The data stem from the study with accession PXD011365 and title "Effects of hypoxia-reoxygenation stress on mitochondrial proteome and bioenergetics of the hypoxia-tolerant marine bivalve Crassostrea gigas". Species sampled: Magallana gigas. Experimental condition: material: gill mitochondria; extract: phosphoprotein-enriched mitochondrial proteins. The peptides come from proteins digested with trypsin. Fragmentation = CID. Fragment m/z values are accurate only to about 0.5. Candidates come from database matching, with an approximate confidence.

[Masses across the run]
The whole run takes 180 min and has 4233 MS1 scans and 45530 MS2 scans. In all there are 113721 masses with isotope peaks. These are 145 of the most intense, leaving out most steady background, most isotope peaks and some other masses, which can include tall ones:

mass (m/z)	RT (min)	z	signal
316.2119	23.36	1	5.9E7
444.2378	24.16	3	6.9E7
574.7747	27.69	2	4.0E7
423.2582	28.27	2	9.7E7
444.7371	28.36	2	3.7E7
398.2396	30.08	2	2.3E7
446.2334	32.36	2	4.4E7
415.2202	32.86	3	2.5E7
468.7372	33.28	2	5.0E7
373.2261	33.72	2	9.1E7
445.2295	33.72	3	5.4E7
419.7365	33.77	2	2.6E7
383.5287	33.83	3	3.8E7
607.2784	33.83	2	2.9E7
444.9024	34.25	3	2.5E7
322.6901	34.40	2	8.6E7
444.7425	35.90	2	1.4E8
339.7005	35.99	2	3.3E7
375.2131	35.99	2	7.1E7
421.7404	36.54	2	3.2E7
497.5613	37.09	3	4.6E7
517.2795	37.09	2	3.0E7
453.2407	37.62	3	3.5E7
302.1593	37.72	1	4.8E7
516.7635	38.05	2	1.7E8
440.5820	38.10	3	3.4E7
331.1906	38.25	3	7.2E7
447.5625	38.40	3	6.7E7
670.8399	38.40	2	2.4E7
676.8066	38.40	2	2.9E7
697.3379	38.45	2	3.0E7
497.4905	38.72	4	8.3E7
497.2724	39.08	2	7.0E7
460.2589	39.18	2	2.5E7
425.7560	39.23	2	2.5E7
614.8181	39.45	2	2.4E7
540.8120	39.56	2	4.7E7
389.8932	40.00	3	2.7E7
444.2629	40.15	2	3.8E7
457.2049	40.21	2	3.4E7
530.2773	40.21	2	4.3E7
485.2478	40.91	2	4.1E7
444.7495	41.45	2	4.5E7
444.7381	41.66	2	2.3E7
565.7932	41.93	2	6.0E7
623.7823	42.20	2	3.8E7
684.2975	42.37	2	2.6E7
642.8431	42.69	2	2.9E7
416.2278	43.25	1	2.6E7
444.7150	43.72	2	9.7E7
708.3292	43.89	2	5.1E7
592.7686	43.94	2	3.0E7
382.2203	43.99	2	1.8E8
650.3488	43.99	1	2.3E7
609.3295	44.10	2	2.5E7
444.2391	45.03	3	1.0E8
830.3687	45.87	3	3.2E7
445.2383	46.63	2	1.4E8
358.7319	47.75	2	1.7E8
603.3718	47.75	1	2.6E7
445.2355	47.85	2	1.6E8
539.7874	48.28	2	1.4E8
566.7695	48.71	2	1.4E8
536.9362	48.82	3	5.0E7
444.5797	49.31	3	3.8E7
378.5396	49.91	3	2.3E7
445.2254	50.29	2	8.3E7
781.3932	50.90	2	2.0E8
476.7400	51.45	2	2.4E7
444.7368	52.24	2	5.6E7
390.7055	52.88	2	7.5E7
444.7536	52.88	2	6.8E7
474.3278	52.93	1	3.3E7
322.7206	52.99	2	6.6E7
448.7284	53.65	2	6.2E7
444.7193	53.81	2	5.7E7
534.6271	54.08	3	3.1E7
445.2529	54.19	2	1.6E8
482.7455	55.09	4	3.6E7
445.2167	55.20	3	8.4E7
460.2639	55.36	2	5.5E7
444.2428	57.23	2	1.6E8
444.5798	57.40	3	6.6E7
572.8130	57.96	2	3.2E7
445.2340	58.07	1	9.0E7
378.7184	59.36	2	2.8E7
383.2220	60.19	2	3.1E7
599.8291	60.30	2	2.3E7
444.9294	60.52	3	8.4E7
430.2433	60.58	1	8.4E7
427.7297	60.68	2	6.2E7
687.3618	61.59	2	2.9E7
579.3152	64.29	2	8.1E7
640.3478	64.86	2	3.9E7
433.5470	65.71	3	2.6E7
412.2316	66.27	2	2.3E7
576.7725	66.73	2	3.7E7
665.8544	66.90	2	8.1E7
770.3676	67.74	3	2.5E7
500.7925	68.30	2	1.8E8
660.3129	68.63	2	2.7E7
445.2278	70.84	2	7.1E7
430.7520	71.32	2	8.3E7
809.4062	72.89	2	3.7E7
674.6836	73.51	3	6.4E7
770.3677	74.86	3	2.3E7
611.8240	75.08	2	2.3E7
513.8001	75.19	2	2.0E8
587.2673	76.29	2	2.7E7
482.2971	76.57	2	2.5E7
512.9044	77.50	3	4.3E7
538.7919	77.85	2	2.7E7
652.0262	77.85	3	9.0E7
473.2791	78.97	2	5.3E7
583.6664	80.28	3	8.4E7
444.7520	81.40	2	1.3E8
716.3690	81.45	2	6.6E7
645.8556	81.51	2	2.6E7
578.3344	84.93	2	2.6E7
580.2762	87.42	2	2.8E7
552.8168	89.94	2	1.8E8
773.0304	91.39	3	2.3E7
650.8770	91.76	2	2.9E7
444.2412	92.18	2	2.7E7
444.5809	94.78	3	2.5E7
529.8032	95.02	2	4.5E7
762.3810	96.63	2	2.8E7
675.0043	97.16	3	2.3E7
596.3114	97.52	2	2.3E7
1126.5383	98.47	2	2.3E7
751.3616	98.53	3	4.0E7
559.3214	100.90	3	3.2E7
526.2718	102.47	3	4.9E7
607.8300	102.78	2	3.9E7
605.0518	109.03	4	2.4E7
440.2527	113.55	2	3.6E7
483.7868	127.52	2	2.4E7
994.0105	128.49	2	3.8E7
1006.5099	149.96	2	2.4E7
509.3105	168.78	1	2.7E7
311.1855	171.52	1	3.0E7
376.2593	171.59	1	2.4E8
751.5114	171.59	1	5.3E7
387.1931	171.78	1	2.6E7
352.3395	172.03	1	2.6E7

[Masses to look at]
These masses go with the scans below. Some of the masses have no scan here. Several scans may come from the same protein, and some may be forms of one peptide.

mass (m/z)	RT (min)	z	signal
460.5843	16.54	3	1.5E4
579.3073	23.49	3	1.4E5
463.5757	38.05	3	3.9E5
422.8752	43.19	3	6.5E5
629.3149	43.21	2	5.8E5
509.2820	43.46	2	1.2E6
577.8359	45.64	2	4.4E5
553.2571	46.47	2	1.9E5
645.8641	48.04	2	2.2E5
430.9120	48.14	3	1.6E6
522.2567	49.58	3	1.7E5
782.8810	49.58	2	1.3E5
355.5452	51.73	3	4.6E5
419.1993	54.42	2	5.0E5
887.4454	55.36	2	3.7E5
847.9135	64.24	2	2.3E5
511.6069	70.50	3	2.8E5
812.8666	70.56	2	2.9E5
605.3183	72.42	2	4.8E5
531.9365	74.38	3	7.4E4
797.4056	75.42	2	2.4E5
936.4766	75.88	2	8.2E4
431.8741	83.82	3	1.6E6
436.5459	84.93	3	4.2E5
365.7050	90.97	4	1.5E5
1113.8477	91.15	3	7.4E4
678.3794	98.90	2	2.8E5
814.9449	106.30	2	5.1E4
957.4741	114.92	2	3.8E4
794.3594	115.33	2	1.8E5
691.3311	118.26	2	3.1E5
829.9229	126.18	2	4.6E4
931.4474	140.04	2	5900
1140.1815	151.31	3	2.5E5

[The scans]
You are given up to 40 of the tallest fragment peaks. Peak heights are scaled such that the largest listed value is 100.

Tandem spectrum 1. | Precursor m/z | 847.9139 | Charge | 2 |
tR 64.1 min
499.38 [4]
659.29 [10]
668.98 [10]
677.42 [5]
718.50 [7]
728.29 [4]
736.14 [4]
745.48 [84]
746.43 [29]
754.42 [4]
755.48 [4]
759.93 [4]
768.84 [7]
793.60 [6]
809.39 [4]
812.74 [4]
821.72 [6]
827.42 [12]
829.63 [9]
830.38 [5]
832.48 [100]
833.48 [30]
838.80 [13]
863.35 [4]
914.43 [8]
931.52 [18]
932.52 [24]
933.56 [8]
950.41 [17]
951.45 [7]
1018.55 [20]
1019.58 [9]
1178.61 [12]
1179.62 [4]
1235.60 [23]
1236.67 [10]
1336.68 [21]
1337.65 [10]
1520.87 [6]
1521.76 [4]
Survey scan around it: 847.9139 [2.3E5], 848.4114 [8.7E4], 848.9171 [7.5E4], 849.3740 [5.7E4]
Assignments: 832.48 = y7, 745.48 = y6, 833.48 = y7 isotope, 746.43 = y6 isotope, 932.52 = b10-H2O, 1235.60 = y11, 1336.68 = y12, 1018.55 = y9, 931.52 = y8, 950.41 = b10, 838.80 = parent-H2O 2+, 1178.61 = y10, 1236.67 = y11 isotope, 668.98 = y12 2+, 1337.65 = y12 isotope, 659.29 = b7-H2O, 1019.58 = y9 isotope, 914.43 = y8-NH3, 933.56 = b10-H2O isotope, 718.50 = y13 2+, 768.84 = y14 2+, 951.45 = b10 isotope, 1520.87 = b15, 677.42 = b7, 759.93 = y14-H2O 2+, 499.38 = b6-H2O, 1521.76 = b15 isotope, 863.35 = b9
Candidate peptides:
1. SATVTGC[+57.0215]SVSPC[+57.0215]TLVR	almost certain
Source protein: Syntaxin-5 (CGI_10010550, K1QBE2, Magallana gigas)

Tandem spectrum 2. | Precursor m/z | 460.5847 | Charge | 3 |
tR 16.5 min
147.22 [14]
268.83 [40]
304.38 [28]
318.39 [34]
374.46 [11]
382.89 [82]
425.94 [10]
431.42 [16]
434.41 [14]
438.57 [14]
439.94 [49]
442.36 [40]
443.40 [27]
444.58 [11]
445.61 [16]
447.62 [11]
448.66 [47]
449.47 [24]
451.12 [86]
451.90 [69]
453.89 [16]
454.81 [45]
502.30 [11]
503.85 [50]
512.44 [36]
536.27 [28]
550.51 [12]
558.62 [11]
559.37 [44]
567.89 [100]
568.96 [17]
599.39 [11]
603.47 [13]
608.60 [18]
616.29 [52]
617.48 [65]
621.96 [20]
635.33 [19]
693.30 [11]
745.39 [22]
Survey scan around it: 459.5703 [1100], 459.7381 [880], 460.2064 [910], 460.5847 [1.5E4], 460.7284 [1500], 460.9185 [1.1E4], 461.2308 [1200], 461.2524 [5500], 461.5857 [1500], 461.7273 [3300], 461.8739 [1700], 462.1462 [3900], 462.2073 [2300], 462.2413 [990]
Assignments: 567.89 = b9 2+, 382.89 = b6 2+, 617.48 = b10 2+, 616.29 = y5, 503.85 = b8 2+, 439.94 = b7 2+, 454.81 = parent-H2O 3+, 268.83 = b4 2+, 318.39 = b5 2+, 536.27 = b4, 745.39 = y6, 621.96 = y10 2+, 635.33 = b5, 147.22 = y1, 502.30 = y4
Candidate peptides:
1. HRLEVENQQVK	almost certain
Source protein: Rab GTPase-activating protein 1 (A0A8W8LJL2, Magallana gigas)

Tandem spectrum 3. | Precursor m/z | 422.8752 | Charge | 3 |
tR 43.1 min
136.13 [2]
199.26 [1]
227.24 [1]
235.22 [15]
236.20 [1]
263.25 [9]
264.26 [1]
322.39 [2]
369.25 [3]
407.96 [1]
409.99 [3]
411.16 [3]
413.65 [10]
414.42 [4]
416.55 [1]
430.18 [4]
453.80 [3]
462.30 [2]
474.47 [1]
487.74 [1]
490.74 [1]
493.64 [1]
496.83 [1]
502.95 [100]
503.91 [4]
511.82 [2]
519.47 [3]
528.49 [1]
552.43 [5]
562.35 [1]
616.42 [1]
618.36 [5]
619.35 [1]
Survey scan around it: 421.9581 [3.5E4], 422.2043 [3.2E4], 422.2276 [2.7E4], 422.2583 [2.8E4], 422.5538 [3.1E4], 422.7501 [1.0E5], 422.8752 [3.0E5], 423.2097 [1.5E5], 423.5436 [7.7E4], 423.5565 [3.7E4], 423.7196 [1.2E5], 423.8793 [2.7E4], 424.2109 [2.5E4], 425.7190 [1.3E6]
Assignments: 502.95 = y8 2+, 235.22 = a2, 263.25 = b2, 552.43 = y9 2+, 409.99 = y6 2+
Candidate peptides:
1. YVGEYETHLR	highly likely
Source protein: Protocadherin Fat 4 (CGI_10011029, K1QB61, Magallana gigas)

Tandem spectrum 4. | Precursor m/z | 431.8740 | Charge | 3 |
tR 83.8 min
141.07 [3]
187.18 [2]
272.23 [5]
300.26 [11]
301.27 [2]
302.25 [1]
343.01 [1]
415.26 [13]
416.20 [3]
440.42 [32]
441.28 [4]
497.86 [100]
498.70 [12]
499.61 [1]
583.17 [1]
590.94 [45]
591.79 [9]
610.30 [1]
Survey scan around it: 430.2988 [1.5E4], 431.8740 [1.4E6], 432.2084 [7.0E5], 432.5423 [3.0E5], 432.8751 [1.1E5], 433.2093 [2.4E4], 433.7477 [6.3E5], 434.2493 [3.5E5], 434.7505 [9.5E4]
Assignments: 497.86 = y8 2+, 590.94 = y9 2+, 440.42 = y7 2+, 415.26 = b3, 300.26 = b2, 272.23 = a2, 416.20 = b3 isotope, 610.30 = y5
Candidate peptides:
1. LWDIRDGMC[+57.0215]K	highly likely
Source protein: Guanine nucleotide-binding protein subunit beta (CGI_10019080, K1PWZ3, Magallana gigas)

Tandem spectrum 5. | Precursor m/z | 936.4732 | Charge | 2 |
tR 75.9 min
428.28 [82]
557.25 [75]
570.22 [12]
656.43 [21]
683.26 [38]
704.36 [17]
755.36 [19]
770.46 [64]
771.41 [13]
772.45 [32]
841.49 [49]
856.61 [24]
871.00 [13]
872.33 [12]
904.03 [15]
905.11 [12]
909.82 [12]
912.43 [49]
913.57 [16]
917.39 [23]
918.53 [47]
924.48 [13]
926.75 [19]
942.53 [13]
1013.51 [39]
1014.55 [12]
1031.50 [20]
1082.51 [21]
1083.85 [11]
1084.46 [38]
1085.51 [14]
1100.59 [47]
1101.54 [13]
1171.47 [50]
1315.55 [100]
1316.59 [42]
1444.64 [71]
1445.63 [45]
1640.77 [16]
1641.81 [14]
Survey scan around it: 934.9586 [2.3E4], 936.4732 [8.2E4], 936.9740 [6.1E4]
Assignments: 1315.55 = b14, 428.28 = y4, 557.25 = y5, 1444.64 = b15, 770.46 = y7, 1171.47 = y12, 841.49 = y8, 912.43 = b10-H2O, 1100.59 = y11, 1445.63 = b15 isotope, 1316.59 = b14 isotope, 1013.51 = y10, 683.26 = b7-H2O, 1084.46 = b12-H2O, 772.45 = b8, 1082.51 = y11-H2O, 656.43 = y6, 1031.50 = b11, 755.36 = b8-NH3, 1640.77 = b17, 913.57 = b10-H2O isotope, 1641.81 = b17 isotope, 1085.51 = b12-H2O isotope, 924.48 = y9-H2O, 771.41 = y7 isotope, 942.53 = y9, 1101.54 = y11 isotope, 1014.55 = y10 isotope, 570.22 = b6-H2O, 872.33 = y18 2+
Candidate peptides:
1. [+57.0215]-AAADTTLASATANVEPVGR	more likely than not
Source protein: Guanine nucleotide-binding protein subunit beta (CGI_10019080, K1PWZ3, Magallana gigas), if the peptide is right

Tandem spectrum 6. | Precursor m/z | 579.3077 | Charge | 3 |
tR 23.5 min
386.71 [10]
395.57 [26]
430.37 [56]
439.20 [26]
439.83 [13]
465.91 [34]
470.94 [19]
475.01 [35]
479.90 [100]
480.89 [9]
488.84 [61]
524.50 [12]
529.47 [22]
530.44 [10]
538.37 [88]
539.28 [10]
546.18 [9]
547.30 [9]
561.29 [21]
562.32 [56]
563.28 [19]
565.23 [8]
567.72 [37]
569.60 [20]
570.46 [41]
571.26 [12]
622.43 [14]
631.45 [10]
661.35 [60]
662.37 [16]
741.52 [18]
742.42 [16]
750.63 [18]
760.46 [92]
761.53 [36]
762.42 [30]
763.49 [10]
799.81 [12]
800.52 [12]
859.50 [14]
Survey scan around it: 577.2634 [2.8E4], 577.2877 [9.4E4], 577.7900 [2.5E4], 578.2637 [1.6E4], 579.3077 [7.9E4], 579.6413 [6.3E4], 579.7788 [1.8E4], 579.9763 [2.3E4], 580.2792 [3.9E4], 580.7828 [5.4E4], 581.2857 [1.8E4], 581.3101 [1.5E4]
Assignments: 479.90 = b9-H2O 2+, 760.46 = y7, 538.37 = b10 2+, 488.84 = b9 2+, 661.35 = y6, 430.37 = y8 2+, 562.32 = y5, 761.53 = y7 isotope, 439.20 = b8 2+, 561.29 = a5, 563.28 = y5 isotope, 750.63 = y14 2+, 662.37 = y6 isotope, 859.50 = y8, 622.43 = b12-H2O 2+, 799.81 = y15 2+, 631.45 = b12 2+
Candidate peptides:
1. HVQSHSNSVVVSLQSK	almost certain
Source protein: Syntaxin-5 (CGI_10010550, K1QBE2, Magallana gigas)

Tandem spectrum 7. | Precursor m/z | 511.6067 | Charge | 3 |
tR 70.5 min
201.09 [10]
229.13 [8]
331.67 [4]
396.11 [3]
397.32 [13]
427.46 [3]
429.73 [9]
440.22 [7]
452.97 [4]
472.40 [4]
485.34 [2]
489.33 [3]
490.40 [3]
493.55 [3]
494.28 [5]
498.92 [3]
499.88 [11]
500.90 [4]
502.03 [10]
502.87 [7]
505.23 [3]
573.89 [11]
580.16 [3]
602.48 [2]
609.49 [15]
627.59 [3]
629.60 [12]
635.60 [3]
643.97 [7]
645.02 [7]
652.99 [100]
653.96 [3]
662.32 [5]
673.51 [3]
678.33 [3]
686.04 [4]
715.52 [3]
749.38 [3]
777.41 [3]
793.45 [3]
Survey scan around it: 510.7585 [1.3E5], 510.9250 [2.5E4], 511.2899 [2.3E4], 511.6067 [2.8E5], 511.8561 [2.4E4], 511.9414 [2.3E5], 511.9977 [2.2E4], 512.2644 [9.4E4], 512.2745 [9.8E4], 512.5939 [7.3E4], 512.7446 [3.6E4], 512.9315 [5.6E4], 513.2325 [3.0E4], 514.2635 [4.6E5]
Assignments: 652.99 = y11 2+, 609.49 = y10 2+, 573.89 = y9 2+, 201.09 = a2, 429.73 = y11-H2O 3+, 229.13 = b2, 662.32 = y5, 452.97 = y7 2+
Candidate peptides:
1. DLSAELNKPVQYR	almost certain
Source protein: Protocadherin Fat 4 (CGI_10011029, K1QB61, Magallana gigas)

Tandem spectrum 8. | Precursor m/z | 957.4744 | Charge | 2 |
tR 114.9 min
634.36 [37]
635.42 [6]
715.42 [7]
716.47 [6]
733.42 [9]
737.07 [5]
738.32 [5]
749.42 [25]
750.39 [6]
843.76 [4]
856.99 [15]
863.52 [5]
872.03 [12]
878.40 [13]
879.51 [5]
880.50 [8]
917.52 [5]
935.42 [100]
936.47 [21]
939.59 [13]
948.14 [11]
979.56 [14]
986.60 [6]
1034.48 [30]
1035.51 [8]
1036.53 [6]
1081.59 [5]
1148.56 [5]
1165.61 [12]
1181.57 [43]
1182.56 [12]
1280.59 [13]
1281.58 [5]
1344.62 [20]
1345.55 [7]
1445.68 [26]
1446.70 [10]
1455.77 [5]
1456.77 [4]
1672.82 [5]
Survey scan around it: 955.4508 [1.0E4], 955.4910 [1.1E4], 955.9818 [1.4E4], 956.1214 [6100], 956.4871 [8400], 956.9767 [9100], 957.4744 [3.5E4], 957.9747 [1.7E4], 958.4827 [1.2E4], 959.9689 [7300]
Assignments: 935.42 = y9, 1181.57 = y11, 634.36 = y6, 1034.48 = y10, 1445.68 = y13, 749.42 = y7, 936.47 = y9 isotope, 1344.62 = y12, 979.56 = b8, 878.40 = y8, 1280.59 = b11, 1165.61 = b10, 1182.56 = y11 isotope, 1446.70 = y13 isotope, 733.42 = b6, 1035.51 = y10 isotope, 880.50 = b7, 715.42 = b6-H2O, 1345.55 = y12 isotope, 635.42 = y6 isotope, 750.39 = y7 isotope, 1036.53 = b9, 1148.56 = b10-NH3, 1281.58 = b11 isotope, 863.52 = b7-NH3, 1672.82 = y15, 879.51 = y8 isotope, 917.52 = y9-H2O
Candidate peptides:
1. LQNITYFVGEDPTFGGR	almost certain
Source protein: protein kinase C (A0A8W8HNP8, Magallana gigas)

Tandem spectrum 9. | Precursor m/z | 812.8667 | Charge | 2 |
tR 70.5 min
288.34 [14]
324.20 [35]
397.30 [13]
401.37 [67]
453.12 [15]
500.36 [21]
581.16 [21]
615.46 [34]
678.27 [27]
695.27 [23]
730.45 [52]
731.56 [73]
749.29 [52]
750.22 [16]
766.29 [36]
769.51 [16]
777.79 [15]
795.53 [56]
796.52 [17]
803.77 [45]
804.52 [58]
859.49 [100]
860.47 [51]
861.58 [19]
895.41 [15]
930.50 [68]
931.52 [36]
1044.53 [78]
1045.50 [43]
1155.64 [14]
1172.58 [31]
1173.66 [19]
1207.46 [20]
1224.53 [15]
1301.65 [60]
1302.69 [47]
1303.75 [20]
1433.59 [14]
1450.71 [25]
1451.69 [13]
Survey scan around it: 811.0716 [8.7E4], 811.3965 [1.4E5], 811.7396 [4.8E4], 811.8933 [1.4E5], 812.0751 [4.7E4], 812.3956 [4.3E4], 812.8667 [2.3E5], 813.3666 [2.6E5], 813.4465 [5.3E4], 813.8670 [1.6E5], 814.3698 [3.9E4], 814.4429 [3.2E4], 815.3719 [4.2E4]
Assignments: 859.49 = y7, 1044.53 = y9, 731.56 = y12 2+, 930.50 = y8, 401.37 = y3, 1301.65 = y11, 730.45 = y6, 749.29 = b6-NH3, 860.47 = y7 isotope, 1302.69 = y11 isotope, 803.77 = parent-H2O 2+, 1045.50 = y9 isotope, 931.52 = y8 isotope, 766.29 = b6, 324.20 = b2, 615.46 = y5, 1172.58 = y10, 678.27 = b5-NH3, 1450.71 = b12, 695.27 = b5, 581.16 = b4, 500.36 = y4, 1207.46 = b10-NH3, 1173.66 = y10 isotope, 750.22 = b6-NH3 isotope, 895.41 = b7, 453.12 = b3, 1224.53 = b10, 288.34 = y2, 1433.59 = b12-NH3, 1155.64 = y10-NH3, 1451.69 = b12 isotope
Candidate peptides:
1. YC[+57.0215]EQNAEDDVLIR	almost certain
Source protein: Guanine nucleotide-binding protein subunit gamma (CGI_10015431, K1QCN7, Magallana gigas)

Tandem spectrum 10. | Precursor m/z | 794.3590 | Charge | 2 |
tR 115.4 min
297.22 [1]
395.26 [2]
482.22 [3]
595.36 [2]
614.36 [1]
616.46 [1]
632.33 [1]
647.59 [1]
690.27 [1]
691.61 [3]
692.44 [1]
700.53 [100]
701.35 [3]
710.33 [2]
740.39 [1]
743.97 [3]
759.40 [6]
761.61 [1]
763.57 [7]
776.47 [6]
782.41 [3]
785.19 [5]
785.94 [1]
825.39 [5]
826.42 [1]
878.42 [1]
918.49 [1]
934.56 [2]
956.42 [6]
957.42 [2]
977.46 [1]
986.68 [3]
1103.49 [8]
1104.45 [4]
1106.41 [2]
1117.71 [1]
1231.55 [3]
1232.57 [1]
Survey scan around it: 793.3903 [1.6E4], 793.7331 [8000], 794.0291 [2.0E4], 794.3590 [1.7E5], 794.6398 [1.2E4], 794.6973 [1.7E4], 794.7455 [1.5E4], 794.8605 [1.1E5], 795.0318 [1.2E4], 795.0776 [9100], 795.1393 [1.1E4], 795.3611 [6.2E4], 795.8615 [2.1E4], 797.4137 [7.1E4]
Assignments: 700.53 = y12 2+, 1103.49 = y9, 956.42 = y8, 825.39 = y7, 1104.45 = y9 isotope, 482.22 = y4, 1231.55 = y10, 743.97 = y13 2+, 957.42 = y8 isotope, 710.33 = y6, 395.26 = y3, 595.36 = y5, 632.33 = b6, 878.42 = b8, 826.42 = y7 isotope
Candidate peptides:
1. TSPAQFMDDISGYR	almost certain
Source protein: Complement C1q tumor necrosis factor-related protein 3 (CGI_10000983, K1Q2A5, Magallana gigas)

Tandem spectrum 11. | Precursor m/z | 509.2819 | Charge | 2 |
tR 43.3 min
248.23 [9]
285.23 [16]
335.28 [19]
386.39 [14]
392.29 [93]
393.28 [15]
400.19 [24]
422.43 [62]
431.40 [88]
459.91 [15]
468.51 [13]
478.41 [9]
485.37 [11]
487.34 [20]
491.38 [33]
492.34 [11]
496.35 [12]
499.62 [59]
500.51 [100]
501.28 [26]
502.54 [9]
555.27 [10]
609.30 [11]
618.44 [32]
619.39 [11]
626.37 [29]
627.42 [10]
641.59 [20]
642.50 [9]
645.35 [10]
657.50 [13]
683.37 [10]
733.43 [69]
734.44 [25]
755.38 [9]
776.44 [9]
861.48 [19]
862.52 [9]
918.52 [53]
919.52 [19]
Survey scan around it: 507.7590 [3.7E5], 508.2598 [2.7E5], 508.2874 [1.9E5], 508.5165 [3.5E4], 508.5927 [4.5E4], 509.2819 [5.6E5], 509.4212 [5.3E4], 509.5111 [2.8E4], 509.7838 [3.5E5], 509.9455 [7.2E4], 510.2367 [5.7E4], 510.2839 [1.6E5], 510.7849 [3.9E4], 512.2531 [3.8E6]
Assignments: 500.51 = parent-H2O 2+, 392.29 = y4, 431.40 = y8 2+, 733.43 = y7, 422.43 = y8-H2O 2+, 918.52 = y9, 618.44 = y6, 626.37 = b6, 734.44 = y7 isotope, 400.19 = b4, 487.34 = y5-H2O, 861.48 = y8, 335.28 = y3, 919.52 = y9 isotope, 285.23 = b3, 393.28 = y4 isotope, 459.91 = y9 2+, 496.35 = b5-NH3, 619.39 = y6 isotope, 609.30 = b6-NH3, 683.37 = b7, 627.42 = b6 isotope, 862.52 = y8 isotope, 248.23 = y2
Candidate peptides:
1. VGQDLIGSTK	almost certain
Source protein: Counting factor associated protein D (A0A8W8NL12, Magallana gigas)

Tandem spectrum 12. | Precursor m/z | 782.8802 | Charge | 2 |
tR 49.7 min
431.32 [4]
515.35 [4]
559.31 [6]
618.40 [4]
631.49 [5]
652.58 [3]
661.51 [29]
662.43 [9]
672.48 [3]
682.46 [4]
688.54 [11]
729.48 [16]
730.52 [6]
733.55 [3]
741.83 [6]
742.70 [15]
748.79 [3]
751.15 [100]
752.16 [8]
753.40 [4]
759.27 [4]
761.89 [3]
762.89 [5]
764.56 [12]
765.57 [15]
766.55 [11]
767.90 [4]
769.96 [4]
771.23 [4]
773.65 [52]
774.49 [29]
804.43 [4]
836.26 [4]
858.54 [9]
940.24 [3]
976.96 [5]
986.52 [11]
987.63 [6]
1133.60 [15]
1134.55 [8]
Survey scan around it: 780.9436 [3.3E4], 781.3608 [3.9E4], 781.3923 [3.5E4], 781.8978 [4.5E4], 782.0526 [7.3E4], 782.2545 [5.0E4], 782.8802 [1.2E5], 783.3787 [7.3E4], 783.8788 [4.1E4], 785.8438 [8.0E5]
Assignments: 773.65 = parent-H2O 2+, 729.48 = y6, 1133.60 = y9, 688.54 = y11 2+, 986.52 = y8, 858.54 = y7, 987.63 = y8 isotope, 730.52 = y6 isotope, 559.31 = y4, 631.49 = y10 2+, 836.26 = b6, 431.32 = y3, 672.48 = y5
Candidate peptides:
1. [+42.0106]-M[+15.9949]NKFQEGLQQQR	almost certain
Source protein: Guanine nucleotide-binding protein subunit gamma (CGI_10015431, K1QCN7, Magallana gigas)

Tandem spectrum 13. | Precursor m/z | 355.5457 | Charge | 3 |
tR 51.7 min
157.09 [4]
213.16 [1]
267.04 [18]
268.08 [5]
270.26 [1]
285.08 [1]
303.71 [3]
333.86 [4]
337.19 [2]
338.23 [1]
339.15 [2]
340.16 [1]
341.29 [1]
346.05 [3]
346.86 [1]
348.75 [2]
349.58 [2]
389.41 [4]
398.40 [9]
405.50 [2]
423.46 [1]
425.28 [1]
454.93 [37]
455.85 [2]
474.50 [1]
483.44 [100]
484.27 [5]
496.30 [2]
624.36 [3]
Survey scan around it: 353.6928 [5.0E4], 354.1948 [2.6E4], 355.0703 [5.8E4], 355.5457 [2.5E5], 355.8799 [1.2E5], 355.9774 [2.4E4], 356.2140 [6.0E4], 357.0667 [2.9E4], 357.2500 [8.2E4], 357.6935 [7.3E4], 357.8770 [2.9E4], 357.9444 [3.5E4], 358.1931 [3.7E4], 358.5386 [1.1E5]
Assignments: 483.44 = y8 2+, 454.93 = y7 2+, 398.40 = y6 2+, 333.86 = y5 2+, 303.71 = y7 3+
Candidate peptides:
1. VGIELQHIR	almost certain
Source protein: Ubiquitin-like domain-containing protein (CGI_10005871, K1PW64, Magallana gigas)

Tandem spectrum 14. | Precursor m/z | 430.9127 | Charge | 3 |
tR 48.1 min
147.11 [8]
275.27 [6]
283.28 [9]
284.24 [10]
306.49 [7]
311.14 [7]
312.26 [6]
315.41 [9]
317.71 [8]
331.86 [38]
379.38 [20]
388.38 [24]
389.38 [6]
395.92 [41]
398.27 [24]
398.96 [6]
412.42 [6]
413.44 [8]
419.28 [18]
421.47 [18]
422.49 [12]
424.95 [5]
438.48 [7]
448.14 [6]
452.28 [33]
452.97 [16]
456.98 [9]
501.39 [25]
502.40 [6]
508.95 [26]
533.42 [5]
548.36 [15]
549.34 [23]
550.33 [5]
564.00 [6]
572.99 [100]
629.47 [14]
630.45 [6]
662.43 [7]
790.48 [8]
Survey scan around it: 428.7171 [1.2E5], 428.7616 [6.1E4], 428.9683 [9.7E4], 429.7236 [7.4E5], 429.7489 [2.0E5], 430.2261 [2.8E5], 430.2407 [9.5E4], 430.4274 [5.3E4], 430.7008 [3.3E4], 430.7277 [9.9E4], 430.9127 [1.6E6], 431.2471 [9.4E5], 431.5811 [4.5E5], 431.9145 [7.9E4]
Assignments: 572.99 = b11 2+, 395.92 = b8 2+, 331.86 = b7 2+, 452.28 = b9 2+, 508.95 = b10 2+, 501.39 = y4, 388.38 = y3, 379.38 = b4, 629.47 = y5, 315.41 = y5 2+, 456.98 = y8 2+, 790.48 = b8, 147.11 = y1, 662.43 = b7, 564.00 = b11-H2O 2+, 275.27 = y2, 389.38 = y3 isotope, 502.40 = y4 isotope, 630.45 = y5 isotope
Candidate peptides:
1. AHGIPGEQIIQK	highly likely
Source protein: UspA domain-containing protein (A0A8W8HXF2, Magallana gigas)

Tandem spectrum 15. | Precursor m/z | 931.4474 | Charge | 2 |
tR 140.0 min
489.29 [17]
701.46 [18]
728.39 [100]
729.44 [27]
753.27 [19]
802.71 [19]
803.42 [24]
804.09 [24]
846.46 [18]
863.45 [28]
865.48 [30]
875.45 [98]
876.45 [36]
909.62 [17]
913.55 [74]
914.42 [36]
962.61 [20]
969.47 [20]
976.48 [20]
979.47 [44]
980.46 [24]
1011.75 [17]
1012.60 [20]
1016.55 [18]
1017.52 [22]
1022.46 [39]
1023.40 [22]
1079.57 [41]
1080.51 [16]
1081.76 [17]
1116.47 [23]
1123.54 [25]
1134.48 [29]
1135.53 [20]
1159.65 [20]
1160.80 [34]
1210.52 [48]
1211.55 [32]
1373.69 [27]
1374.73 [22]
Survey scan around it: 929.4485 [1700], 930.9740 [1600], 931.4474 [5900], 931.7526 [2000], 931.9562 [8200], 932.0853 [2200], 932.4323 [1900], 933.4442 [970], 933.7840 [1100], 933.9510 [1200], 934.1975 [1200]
Assignments: 728.39 = y7, 875.45 = y8, 1210.52 = y11, 1022.46 = y9, 876.45 = y8 isotope, 1211.55 = y11 isotope, 1134.48 = b9, 1373.69 = y12, 729.44 = y7 isotope, 1123.54 = y10, 1116.47 = b9-H2O, 1023.40 = y9 isotope, 1374.73 = y12 isotope, 969.47 = b8-H2O, 1135.53 = b9 isotope, 489.29 = b4
Candidate peptides:
1. FLEVYSTFFPTGNPDK	highly likely
Source protein: Neuronal calcium sensor 2 (CGI_10009976, K1P618, Magallana gigas)

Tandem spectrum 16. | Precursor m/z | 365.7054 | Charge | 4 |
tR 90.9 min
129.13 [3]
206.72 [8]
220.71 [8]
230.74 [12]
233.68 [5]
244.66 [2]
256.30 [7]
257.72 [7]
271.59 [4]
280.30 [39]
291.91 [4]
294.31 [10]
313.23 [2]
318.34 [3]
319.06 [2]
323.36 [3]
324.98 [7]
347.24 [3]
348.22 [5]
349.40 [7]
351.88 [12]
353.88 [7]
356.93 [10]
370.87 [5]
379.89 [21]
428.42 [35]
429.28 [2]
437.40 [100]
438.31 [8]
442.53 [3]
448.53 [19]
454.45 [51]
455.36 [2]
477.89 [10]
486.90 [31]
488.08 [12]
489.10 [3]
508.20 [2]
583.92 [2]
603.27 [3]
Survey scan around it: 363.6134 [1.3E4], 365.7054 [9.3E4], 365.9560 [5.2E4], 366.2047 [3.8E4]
Assignments: 437.40 = y7 2+, 454.45 = y11 3+, 486.90 = y8 2+, 379.89 = y6 2+, 351.88 = b6 2+ or b9 3+, 356.93 = b3, 477.89 = y8-H2O 2+, 294.31 = b5 2+ or y2, 583.92 = b10 2+, 508.20 = y4
Candidate peptides:
1. VKEMVDLHTLFK	almost certain
Source protein: Small ribosomal subunit protein uS2m (A0A8W8KRE3, Magallana gigas)

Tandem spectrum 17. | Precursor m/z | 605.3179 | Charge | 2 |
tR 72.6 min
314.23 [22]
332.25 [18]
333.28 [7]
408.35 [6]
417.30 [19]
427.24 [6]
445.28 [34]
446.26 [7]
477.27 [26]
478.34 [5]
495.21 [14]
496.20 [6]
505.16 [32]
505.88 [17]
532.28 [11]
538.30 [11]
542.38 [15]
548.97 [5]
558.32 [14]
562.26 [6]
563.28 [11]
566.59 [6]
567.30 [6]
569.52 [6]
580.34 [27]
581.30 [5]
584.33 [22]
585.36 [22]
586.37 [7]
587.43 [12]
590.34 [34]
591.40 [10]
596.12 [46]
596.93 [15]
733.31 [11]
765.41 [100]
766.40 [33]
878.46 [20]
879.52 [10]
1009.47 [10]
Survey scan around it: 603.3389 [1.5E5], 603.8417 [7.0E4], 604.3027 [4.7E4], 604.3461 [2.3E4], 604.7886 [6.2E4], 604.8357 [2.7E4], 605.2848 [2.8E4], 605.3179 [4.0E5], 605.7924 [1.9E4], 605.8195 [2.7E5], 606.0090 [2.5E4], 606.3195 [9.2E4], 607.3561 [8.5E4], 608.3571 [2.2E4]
Assignments: 765.41 = y7, 596.12 = parent-H2O 2+, 590.34 = b5-H2O, 445.28 = b4, 766.40 = y7 isotope, 505.16 = y5, 580.34 = a5, 584.33 = y6-H2O, 314.23 = b3-H2O, 878.46 = y8, 417.30 = a4, 332.25 = b3, 591.40 = b5-H2O isotope, 1009.47 = y9, 879.52 = y8 isotope, 446.26 = b4 isotope, 427.24 = b4-H2O, 548.97 = y10 2+
Candidate peptides:
1. LSMLYPATTGR	almost certain
Source protein: Thioredoxin domain-containing protein (A0A8W8LA78, Magallana gigas)

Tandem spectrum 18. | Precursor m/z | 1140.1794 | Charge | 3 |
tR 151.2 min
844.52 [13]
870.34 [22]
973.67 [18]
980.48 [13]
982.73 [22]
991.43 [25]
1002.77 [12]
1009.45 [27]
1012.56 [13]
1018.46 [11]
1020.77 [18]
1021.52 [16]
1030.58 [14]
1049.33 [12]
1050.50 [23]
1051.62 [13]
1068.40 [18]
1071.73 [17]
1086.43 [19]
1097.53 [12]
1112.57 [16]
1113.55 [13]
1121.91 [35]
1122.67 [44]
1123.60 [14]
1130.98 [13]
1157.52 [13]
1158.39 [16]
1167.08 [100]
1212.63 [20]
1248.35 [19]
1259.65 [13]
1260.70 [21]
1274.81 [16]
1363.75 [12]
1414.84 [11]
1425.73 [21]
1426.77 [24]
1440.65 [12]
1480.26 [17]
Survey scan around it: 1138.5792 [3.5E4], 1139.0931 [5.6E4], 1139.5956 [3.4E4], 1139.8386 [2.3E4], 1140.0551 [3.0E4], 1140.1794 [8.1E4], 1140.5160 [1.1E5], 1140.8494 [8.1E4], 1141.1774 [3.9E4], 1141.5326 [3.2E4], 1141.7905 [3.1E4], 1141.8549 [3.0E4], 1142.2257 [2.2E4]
Assignments: 870.34 = y7, 1212.63 = y10, 1086.43 = b9, 1248.35 = y23 2+, 1068.40 = b9-H2O, 1274.81 = b24 2+ or y24-H2O 2+, 1157.52 = b10, 1130.98 = y21 2+, 1363.75 = y25 2+, 1097.53 = y9, 1018.46 = b19 2+
Candidate peptides:
1. SSWVMTC[+57.0215]AYAPSGSYVAC[+57.0215]GGLDNIC[+57.0215]SIYSLK at M+1	about even
Source protein: Guanine nucleotide-binding protein subunit beta (CGI_10019080, K1PWZ3, Magallana gigas), if the peptide is right

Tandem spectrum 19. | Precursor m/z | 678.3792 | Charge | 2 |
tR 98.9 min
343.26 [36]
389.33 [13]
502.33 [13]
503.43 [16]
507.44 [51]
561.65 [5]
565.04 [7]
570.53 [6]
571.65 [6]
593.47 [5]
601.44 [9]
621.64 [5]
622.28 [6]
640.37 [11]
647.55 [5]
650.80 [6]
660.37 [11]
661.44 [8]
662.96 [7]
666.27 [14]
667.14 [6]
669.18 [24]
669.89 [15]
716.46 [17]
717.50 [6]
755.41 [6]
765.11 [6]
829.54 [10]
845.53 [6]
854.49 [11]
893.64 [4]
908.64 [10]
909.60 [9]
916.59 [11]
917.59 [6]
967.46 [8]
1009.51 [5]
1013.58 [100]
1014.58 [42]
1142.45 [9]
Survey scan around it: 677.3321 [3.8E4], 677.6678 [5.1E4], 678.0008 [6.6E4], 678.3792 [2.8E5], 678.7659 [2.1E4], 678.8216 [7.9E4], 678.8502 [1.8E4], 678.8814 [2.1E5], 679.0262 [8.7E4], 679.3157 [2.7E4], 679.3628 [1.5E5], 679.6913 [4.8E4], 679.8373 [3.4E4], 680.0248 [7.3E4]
Assignments: 1013.58 = y9, 507.44 = y9 2+, 1014.58 = y9 isotope, 343.26 = b4, 669.18 = parent-H2O 2+, 716.46 = y6, 389.33 = y3, 502.33 = y4, 916.59 = y8, 640.37 = b7, 854.49 = b9, 829.54 = y7, 601.44 = y5, 967.46 = b10, 565.04 = y10 2+, 717.50 = y6 isotope, 917.59 = y8 isotope, 622.28 = b7-H2O, 755.41 = b8, 593.47 = y11 2+
Candidate peptides:
1. IGGDPSLDVITIR	almost certain
Source protein: Protocadherin Fat 4 (CGI_10011029, K1QB61, Magallana gigas)

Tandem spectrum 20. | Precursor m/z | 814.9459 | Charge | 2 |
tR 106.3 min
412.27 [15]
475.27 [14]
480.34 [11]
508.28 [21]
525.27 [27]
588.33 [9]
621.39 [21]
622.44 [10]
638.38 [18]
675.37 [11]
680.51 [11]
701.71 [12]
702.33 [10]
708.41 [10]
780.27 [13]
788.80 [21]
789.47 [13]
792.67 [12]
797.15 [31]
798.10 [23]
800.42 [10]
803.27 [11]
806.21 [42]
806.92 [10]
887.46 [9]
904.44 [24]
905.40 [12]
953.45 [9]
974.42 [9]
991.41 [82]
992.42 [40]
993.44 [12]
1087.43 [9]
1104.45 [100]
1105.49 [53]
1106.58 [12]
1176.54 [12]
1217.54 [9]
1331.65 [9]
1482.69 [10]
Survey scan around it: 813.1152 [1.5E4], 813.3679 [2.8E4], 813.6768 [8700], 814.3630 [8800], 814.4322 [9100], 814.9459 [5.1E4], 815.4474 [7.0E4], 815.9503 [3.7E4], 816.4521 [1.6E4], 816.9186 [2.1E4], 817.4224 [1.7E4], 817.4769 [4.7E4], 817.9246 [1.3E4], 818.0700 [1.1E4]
Assignments: 1104.45 = y10, 991.41 = y9, 1105.49 = y10 isotope, 806.21 = parent-H2O 2+, 992.42 = y9 isotope, 525.27 = b5, 904.44 = y8, 621.39 = b6-NH3, 508.28 = b5-NH3, 638.38 = b6, 412.27 = b4, 475.27 = y4, 789.47 = y7, 905.40 = y8 isotope, 675.37 = y6, 622.44 = b6-NH3 isotope, 708.41 = b7-NH3, 702.33 = y13 2+, 1482.69 = b14, 974.42 = y9-NH3, 1217.54 = y11, 887.46 = y8-NH3, 1087.43 = y10-NH3, 1331.65 = y12, 588.33 = y5
Candidate peptides:
1. ILANILSDNSLDNVK	almost certain
Source protein: Methyltransferase domain-containing protein (A0A8W8I5E7, Magallana gigas)

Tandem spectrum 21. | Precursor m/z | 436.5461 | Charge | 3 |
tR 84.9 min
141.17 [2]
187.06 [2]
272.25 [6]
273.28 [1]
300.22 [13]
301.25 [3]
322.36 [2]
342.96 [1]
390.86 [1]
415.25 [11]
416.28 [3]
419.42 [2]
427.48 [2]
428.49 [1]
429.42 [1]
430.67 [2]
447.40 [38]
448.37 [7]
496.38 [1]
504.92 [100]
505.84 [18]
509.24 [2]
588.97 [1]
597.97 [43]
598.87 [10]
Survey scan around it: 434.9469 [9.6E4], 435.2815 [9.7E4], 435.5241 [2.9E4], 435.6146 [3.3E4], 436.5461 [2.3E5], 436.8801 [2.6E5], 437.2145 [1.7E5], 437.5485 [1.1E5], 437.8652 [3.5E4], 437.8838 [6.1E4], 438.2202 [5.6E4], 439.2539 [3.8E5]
Compared with scan 4, this peptide measures about 14.02 Da heavier. The peaks in common include that scan's b2 and b3. Shifted by that mass, divided by the ion's charge: that scan's y7 2+ to 447.40, y8 2+ to 504.92, y9 2+ to 597.97.
Assignments: 504.92 = y8 2+, 597.97 = y9 2+, 447.40 = y7 2+, 300.22 = b2, 415.25 = b3, 272.25 = a2, 416.28 = b3 isotope, 430.67 = parent-H2O 3+
Candidate peptides:
1. LWDIRDGMC[+71.0371]K	more likely than not
Source protein: Guanine nucleotide-binding protein subunit beta (CGI_10019080, K1PWZ3, Magallana gigas), if the peptide is right

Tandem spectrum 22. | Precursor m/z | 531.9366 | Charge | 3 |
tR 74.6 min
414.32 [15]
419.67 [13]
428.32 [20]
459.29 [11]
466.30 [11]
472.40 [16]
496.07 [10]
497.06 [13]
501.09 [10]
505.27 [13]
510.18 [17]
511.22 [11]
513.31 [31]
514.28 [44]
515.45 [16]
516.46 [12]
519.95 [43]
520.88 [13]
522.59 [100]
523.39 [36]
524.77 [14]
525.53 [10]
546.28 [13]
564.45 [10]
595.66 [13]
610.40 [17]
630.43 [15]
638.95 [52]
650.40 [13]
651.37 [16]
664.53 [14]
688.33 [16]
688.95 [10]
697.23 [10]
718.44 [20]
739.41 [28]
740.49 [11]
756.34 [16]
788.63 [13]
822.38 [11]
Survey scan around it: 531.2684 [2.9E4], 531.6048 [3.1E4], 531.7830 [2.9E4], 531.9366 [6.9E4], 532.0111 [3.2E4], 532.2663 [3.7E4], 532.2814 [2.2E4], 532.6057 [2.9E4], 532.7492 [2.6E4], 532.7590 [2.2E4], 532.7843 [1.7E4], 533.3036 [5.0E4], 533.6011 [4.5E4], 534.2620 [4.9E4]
Assignments: 739.41 = y6, 428.32 = b8 2+, 610.40 = y5, 756.34 = b7, 524.77 = y9 2+, 546.28 = b5
Candidate peptides:
1. NAQTMPLVEYTAQK	highly likely
Source protein: Small ribosomal subunit protein uS2m (A0A8W8KRE3, Magallana gigas)

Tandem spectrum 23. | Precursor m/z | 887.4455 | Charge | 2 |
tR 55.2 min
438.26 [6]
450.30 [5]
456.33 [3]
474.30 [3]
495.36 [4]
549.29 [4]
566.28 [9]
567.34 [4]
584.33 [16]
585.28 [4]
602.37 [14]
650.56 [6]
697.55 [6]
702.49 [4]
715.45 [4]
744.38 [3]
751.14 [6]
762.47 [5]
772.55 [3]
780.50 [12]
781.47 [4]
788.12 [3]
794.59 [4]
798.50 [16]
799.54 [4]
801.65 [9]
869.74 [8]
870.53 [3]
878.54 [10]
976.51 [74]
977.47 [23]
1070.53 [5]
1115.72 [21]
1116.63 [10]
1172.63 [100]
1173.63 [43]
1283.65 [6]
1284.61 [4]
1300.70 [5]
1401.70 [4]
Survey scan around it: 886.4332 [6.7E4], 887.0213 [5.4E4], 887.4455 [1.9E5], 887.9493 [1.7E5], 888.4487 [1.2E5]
Assignments: 1172.63 = y11, 976.51 = y9, 1173.63 = y11 isotope, 977.47 = y9 isotope, 798.50 = b8, 584.33 = b6-H2O, 602.37 = b6, 780.50 = b8-H2O, 801.65 = y15 2+, 1283.65 = y12-NH3, 450.30 = y4, 1300.70 = y12, 1401.70 = y13, 1284.61 = y12-NH3 isotope, 799.54 = b8 isotope, 549.29 = y5, 456.33 = b5-H2O, 474.30 = b5
Candidate peptides:
1. TASLTQPVPNDTVTSSR	highly likely
Source protein: WSC domain-containing protein (A0A8W8MIA7, Magallana gigas)

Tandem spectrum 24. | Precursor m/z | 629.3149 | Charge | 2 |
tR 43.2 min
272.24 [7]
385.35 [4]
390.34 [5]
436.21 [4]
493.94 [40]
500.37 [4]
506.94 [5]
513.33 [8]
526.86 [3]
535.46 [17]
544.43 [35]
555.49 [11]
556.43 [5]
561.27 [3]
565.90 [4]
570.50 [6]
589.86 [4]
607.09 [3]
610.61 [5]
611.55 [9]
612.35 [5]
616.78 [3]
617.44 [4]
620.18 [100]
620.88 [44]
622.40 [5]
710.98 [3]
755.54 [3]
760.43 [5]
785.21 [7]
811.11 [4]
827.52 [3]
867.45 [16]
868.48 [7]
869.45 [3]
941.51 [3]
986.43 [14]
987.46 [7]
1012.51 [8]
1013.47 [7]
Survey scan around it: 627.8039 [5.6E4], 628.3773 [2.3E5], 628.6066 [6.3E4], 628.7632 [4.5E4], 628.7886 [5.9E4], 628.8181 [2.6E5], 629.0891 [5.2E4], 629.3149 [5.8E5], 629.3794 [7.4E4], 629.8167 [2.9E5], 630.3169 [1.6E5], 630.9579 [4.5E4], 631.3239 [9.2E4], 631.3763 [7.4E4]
Assignments: 620.18 = parent-H2O 2+, 493.94 = y9 2+, 544.43 = y10 2+, 535.46 = y10-H2O 2+, 986.43 = y9, 555.49 = b6, 272.24 = b3, 987.46 = y9 isotope, 760.43 = y7, 556.43 = b6 isotope, 500.37 = y5-NH3
Candidate peptides:
1. VATPEGWQQGGK	highly likely
Source protein: Thioredoxin domain-containing protein (A0A8W8LA78, Magallana gigas)

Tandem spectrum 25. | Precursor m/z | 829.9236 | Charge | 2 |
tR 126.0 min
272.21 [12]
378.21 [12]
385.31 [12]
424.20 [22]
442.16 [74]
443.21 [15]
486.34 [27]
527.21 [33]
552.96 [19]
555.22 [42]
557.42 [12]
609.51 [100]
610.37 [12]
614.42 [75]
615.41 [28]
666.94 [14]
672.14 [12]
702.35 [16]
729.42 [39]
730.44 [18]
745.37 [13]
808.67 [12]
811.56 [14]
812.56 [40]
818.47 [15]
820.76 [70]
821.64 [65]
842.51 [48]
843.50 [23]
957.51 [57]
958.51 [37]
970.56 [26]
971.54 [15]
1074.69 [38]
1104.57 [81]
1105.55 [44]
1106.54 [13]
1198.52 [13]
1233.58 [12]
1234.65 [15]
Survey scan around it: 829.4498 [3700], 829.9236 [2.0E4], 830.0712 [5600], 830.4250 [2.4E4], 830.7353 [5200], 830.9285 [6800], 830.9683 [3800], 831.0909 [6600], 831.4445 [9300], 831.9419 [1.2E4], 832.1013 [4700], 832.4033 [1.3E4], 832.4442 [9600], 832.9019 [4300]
Assignments: 609.51 = y10 2+, 1104.57 = y9, 614.42 = y5, 442.16 = b4, 820.76 = parent-H2O 2+, 957.51 = y8, 842.51 = y7, 1105.55 = y9 isotope, 555.22 = b5, 729.42 = y6, 958.51 = y8 isotope, 527.21 = a5, 615.41 = y5 isotope, 486.34 = y4, 843.50 = y7 isotope, 424.20 = b4-H2O, 552.96 = y9 2+, 730.44 = y6 isotope, 702.35 = b6, 443.21 = b4 isotope, 666.94 = y11 2+, 385.31 = y3, 272.21 = y2
Candidate peptides:
1. [-17.0265]-QNTDIFDLDKTLPR	almost certain
Source protein: Small ribosomal subunit protein uS2m (A0A8W8KRE3, Magallana gigas)

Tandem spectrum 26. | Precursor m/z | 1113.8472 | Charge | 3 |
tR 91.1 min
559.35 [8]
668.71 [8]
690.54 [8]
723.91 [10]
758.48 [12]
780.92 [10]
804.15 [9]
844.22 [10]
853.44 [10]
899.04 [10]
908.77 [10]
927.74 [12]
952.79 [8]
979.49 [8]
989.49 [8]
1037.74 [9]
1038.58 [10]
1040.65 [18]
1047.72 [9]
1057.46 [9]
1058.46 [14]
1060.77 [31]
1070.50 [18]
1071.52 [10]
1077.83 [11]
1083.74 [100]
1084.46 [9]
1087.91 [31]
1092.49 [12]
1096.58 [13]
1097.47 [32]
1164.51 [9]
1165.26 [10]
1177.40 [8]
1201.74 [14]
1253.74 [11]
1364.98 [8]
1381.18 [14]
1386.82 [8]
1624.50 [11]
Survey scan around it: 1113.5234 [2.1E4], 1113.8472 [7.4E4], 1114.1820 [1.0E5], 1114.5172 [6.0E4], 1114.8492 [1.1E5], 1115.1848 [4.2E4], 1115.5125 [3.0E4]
Assignments: 1087.91 = b18 2+, 1060.77 = y17 2+, 1077.83 = y9, 844.22 = y14 2+, 908.77 = y15 2+, 1164.51 = y10, 989.49 = y8-NH3
Candidate peptides:
1. DGDSWEESVVDRFEQMTYSAMWKVLMAK at M+1	about even
Source protein: Tudor domain-containing protein (A0A8W8NTU7, Magallana gigas), if the peptide is right

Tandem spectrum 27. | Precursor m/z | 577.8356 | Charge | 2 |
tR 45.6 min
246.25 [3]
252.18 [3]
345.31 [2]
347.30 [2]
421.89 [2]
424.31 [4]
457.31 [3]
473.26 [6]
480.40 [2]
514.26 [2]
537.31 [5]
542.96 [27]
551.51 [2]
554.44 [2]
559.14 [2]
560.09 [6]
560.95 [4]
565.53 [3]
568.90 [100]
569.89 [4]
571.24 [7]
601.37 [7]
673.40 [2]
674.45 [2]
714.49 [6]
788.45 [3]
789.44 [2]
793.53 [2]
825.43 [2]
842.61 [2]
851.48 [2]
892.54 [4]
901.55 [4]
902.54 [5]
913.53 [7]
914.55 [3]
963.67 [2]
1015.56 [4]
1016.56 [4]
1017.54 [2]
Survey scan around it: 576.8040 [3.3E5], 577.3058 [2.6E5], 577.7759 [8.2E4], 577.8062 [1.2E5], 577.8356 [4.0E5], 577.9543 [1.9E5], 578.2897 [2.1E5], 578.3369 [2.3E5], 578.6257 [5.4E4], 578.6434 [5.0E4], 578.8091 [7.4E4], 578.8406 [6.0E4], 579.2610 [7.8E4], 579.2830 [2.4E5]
Assignments: 568.90 = parent-H2O 2+, 601.37 = y5, 913.53 = y8, 714.49 = y6, 473.26 = y4, 537.31 = b5-NH3, 424.31 = b4-NH3, 892.54 = b8-NH3, 914.55 = y8 isotope, 246.25 = y2, 457.31 = y8 2+, 345.31 = y3, 421.89 = y7 2+, 842.61 = y7, 554.44 = b5
Candidate peptides:
1. QIAQLQQVAR	almost certain
Source protein: Syntaxin-5 (CGI_10010550, K1QBE2, Magallana gigas)

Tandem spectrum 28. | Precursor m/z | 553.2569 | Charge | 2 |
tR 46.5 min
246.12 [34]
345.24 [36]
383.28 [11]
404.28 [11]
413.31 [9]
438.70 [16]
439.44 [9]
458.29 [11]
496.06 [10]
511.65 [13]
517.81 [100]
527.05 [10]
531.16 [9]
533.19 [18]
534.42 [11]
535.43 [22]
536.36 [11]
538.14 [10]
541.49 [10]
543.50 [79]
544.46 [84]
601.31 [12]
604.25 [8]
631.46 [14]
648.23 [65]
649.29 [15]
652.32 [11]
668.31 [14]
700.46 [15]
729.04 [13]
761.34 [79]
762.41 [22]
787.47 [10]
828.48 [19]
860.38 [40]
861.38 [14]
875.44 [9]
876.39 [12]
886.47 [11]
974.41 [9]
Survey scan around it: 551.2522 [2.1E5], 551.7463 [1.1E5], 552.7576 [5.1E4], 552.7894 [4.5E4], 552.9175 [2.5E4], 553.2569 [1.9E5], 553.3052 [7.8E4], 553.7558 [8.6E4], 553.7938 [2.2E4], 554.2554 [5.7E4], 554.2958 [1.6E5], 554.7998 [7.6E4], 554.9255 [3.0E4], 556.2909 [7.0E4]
Assignments: 544.46 = parent-H2O 2+, 761.34 = y6, 648.23 = y5, 860.38 = y7, 345.24 = b3, 246.12 = b2, 762.41 = y6 isotope, 533.19 = y4, 649.29 = y5 isotope, 861.38 = y7 isotope, 404.28 = y3, 458.29 = b4, 974.41 = y8
Candidate peptides:
1. MNVIDEC[+57.0215]PK	almost certain
Source protein: DnaJ-like protein subfamily A member 3, mitochondrial (A0A8W8L3Y5, Magallana gigas)

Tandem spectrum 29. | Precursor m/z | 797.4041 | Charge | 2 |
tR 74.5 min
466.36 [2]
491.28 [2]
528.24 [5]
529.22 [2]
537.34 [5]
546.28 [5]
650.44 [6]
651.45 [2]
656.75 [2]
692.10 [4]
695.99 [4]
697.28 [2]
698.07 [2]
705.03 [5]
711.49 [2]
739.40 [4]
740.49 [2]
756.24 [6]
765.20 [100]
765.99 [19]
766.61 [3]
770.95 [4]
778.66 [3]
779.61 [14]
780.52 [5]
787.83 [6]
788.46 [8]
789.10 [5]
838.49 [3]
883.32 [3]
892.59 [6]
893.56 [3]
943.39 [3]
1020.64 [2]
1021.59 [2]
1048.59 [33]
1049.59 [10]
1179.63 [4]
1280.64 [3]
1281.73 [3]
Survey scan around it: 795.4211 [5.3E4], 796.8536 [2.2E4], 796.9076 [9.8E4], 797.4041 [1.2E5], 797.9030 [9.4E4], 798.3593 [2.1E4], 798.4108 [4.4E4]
Assignments: 1048.59 = y9, 1049.59 = y9 isotope, 788.46 = parent-H2O 2+, 528.24 = b5-H2O, 546.28 = b5, 705.03 = y12 2+, 1179.63 = y10, 1280.64 = y11, 1281.73 = y11 isotope
Candidate peptides:
1. NAQTMPLVEYTAQK	almost certain
Source protein: Small ribosomal subunit protein uS2m (A0A8W8KRE3, Magallana gigas)

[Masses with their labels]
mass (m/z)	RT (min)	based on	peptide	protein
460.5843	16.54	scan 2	HRLEVENQQVK	Rab GTPase-activating protein 1 (A0A8W8LJL2)
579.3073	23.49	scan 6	HVQSHSNSVVVSLQSK	Syntaxin-5 (K1QBE2)
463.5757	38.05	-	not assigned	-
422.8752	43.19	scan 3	YVGEYETHLR	Protocadherin Fat 4 (K1QB61)
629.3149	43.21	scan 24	VATPEGWQQGGK	Thioredoxin domain-containing protein (A0A8W8LA78)
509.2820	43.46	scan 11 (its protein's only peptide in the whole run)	VGQDLIGSTK	Counting factor associated protein D (A0A8W8NL12) (rests on one peptide)
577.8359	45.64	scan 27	QIAQLQQVAR	Syntaxin-5 (K1QBE2)
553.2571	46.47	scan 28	MNVIDEC[+57.0215]PK	DnaJ-like protein subfamily A member 3, mitochondrial (A0A8W8L3Y5)
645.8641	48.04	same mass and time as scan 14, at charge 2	AHGIPGEQIIQK	UspA domain-containing protein (A0A8W8HXF2)
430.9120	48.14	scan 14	AHGIPGEQIIQK	UspA domain-containing protein (A0A8W8HXF2)
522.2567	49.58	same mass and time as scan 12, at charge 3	[+42.0106]-M[+15.9949]NKFQEGLQQQR	Guanine nucleotide-binding protein subunit gamma (K1QCN7)
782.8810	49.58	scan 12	[+42.0106]-M[+15.9949]NKFQEGLQQQR	Guanine nucleotide-binding protein subunit gamma (K1QCN7)
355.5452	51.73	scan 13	VGIELQHIR	Ubiquitin-like domain-containing protein (K1PW64)
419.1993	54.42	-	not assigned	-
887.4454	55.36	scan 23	TASLTQPVPNDTVTSSR	WSC domain-containing protein (A0A8W8MIA7)
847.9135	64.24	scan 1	SATVTGC[+57.0215]SVSPC[+57.0215]TLVR	Syntaxin-5 (K1QBE2)
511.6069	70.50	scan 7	DLSAELNKPVQYR	Protocadherin Fat 4 (K1QB61)
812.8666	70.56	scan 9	YC[+57.0215]EQNAEDDVLIR	Guanine nucleotide-binding protein subunit gamma (K1QCN7)
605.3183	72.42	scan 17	LSMLYPATTGR	Thioredoxin domain-containing protein (A0A8W8LA78)
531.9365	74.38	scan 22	NAQTMPLVEYTAQK	Small ribosomal subunit protein uS2m (A0A8W8KRE3)
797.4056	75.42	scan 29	NAQTMPLVEYTAQK	Small ribosomal subunit protein uS2m (A0A8W8KRE3)
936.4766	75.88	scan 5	[+57.0215]-AAADTTLASATANVEPVGR (uncertain)	Guanine nucleotide-binding protein subunit beta (K1PWZ3), if the peptide is right
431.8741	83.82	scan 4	LWDIRDGMC[+57.0215]K	Guanine nucleotide-binding protein subunit beta (K1PWZ3)
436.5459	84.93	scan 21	LWDIRDGMC[+71.0371]K (uncertain)	Guanine nucleotide-binding protein subunit beta (K1PWZ3), if the peptide is right
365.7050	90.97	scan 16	VKEMVDLHTLFK	Small ribosomal subunit protein uS2m (A0A8W8KRE3)
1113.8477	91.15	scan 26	DGDSWEESVVDRFEQMTYSAMWKVLMAK at M+1 (uncertain)	Tudor domain-containing protein (A0A8W8NTU7), if the peptide is right
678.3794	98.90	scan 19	IGGDPSLDVITIR	Protocadherin Fat 4 (K1QB61)
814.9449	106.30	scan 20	ILANILSDNSLDNVK	Methyltransferase domain-containing protein (A0A8W8I5E7)
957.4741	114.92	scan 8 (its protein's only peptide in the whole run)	LQNITYFVGEDPTFGGR	protein kinase C (A0A8W8HNP8) (rests on one peptide)
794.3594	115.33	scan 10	TSPAQFMDDISGYR	Complement C1q tumor necrosis factor-related protein 3 (K1Q2A5)
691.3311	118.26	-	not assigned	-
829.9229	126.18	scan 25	[-17.0265]-QNTDIFDLDKTLPR	Small ribosomal subunit protein uS2m (A0A8W8KRE3)
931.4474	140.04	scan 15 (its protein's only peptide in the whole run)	FLEVYSTFFPTGNPDK	Neuronal calcium sensor 2 (K1P618) (rests on one peptide)
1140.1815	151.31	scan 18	SSWVMTC[+57.0215]AYAPSGSYVAC[+57.0215]GGLDNIC[+57.0215]SIYSLK at M+1 (uncertain)	Guanine nucleotide-binding protein subunit beta (K1PWZ3), if the peptide is right

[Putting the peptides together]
- Scans 1, 6 and 27: 3 peptides of Syntaxin-5 (CGI_10010550, K1QBE2, Magallana gigas). These scans cover residues 95-104, 111-126 and 370-385 of its 483 residues.
- Scans 3, 7 and 19: 3 peptides of Protocadherin Fat 4 (CGI_10011029, K1QB61, Magallana gigas). These scans cover residues 6257-6269, 6385-6397 and 6453-6462 of its 6554 residues.
- Scans 9 and 12: 2 peptides of Guanine nucleotide-binding protein subunit gamma (CGI_10015431, K1QCN7, Magallana gigas). These scans cover residues 1-12 and 39-51 of its 70 residues.
- Scans 16, 22, 25 and 29: 3 peptides of Small ribosomal subunit protein uS2m (A0A8W8KRE3, Magallana gigas). These scans cover residues 110-121, 146-159 and 183-196 of its 313 residues.
- Scans 17 and 24: 2 peptides of Thioredoxin domain-containing protein (A0A8W8LA78, Magallana gigas). These scans cover residues 141-151 and 171-182 of its 221 residues.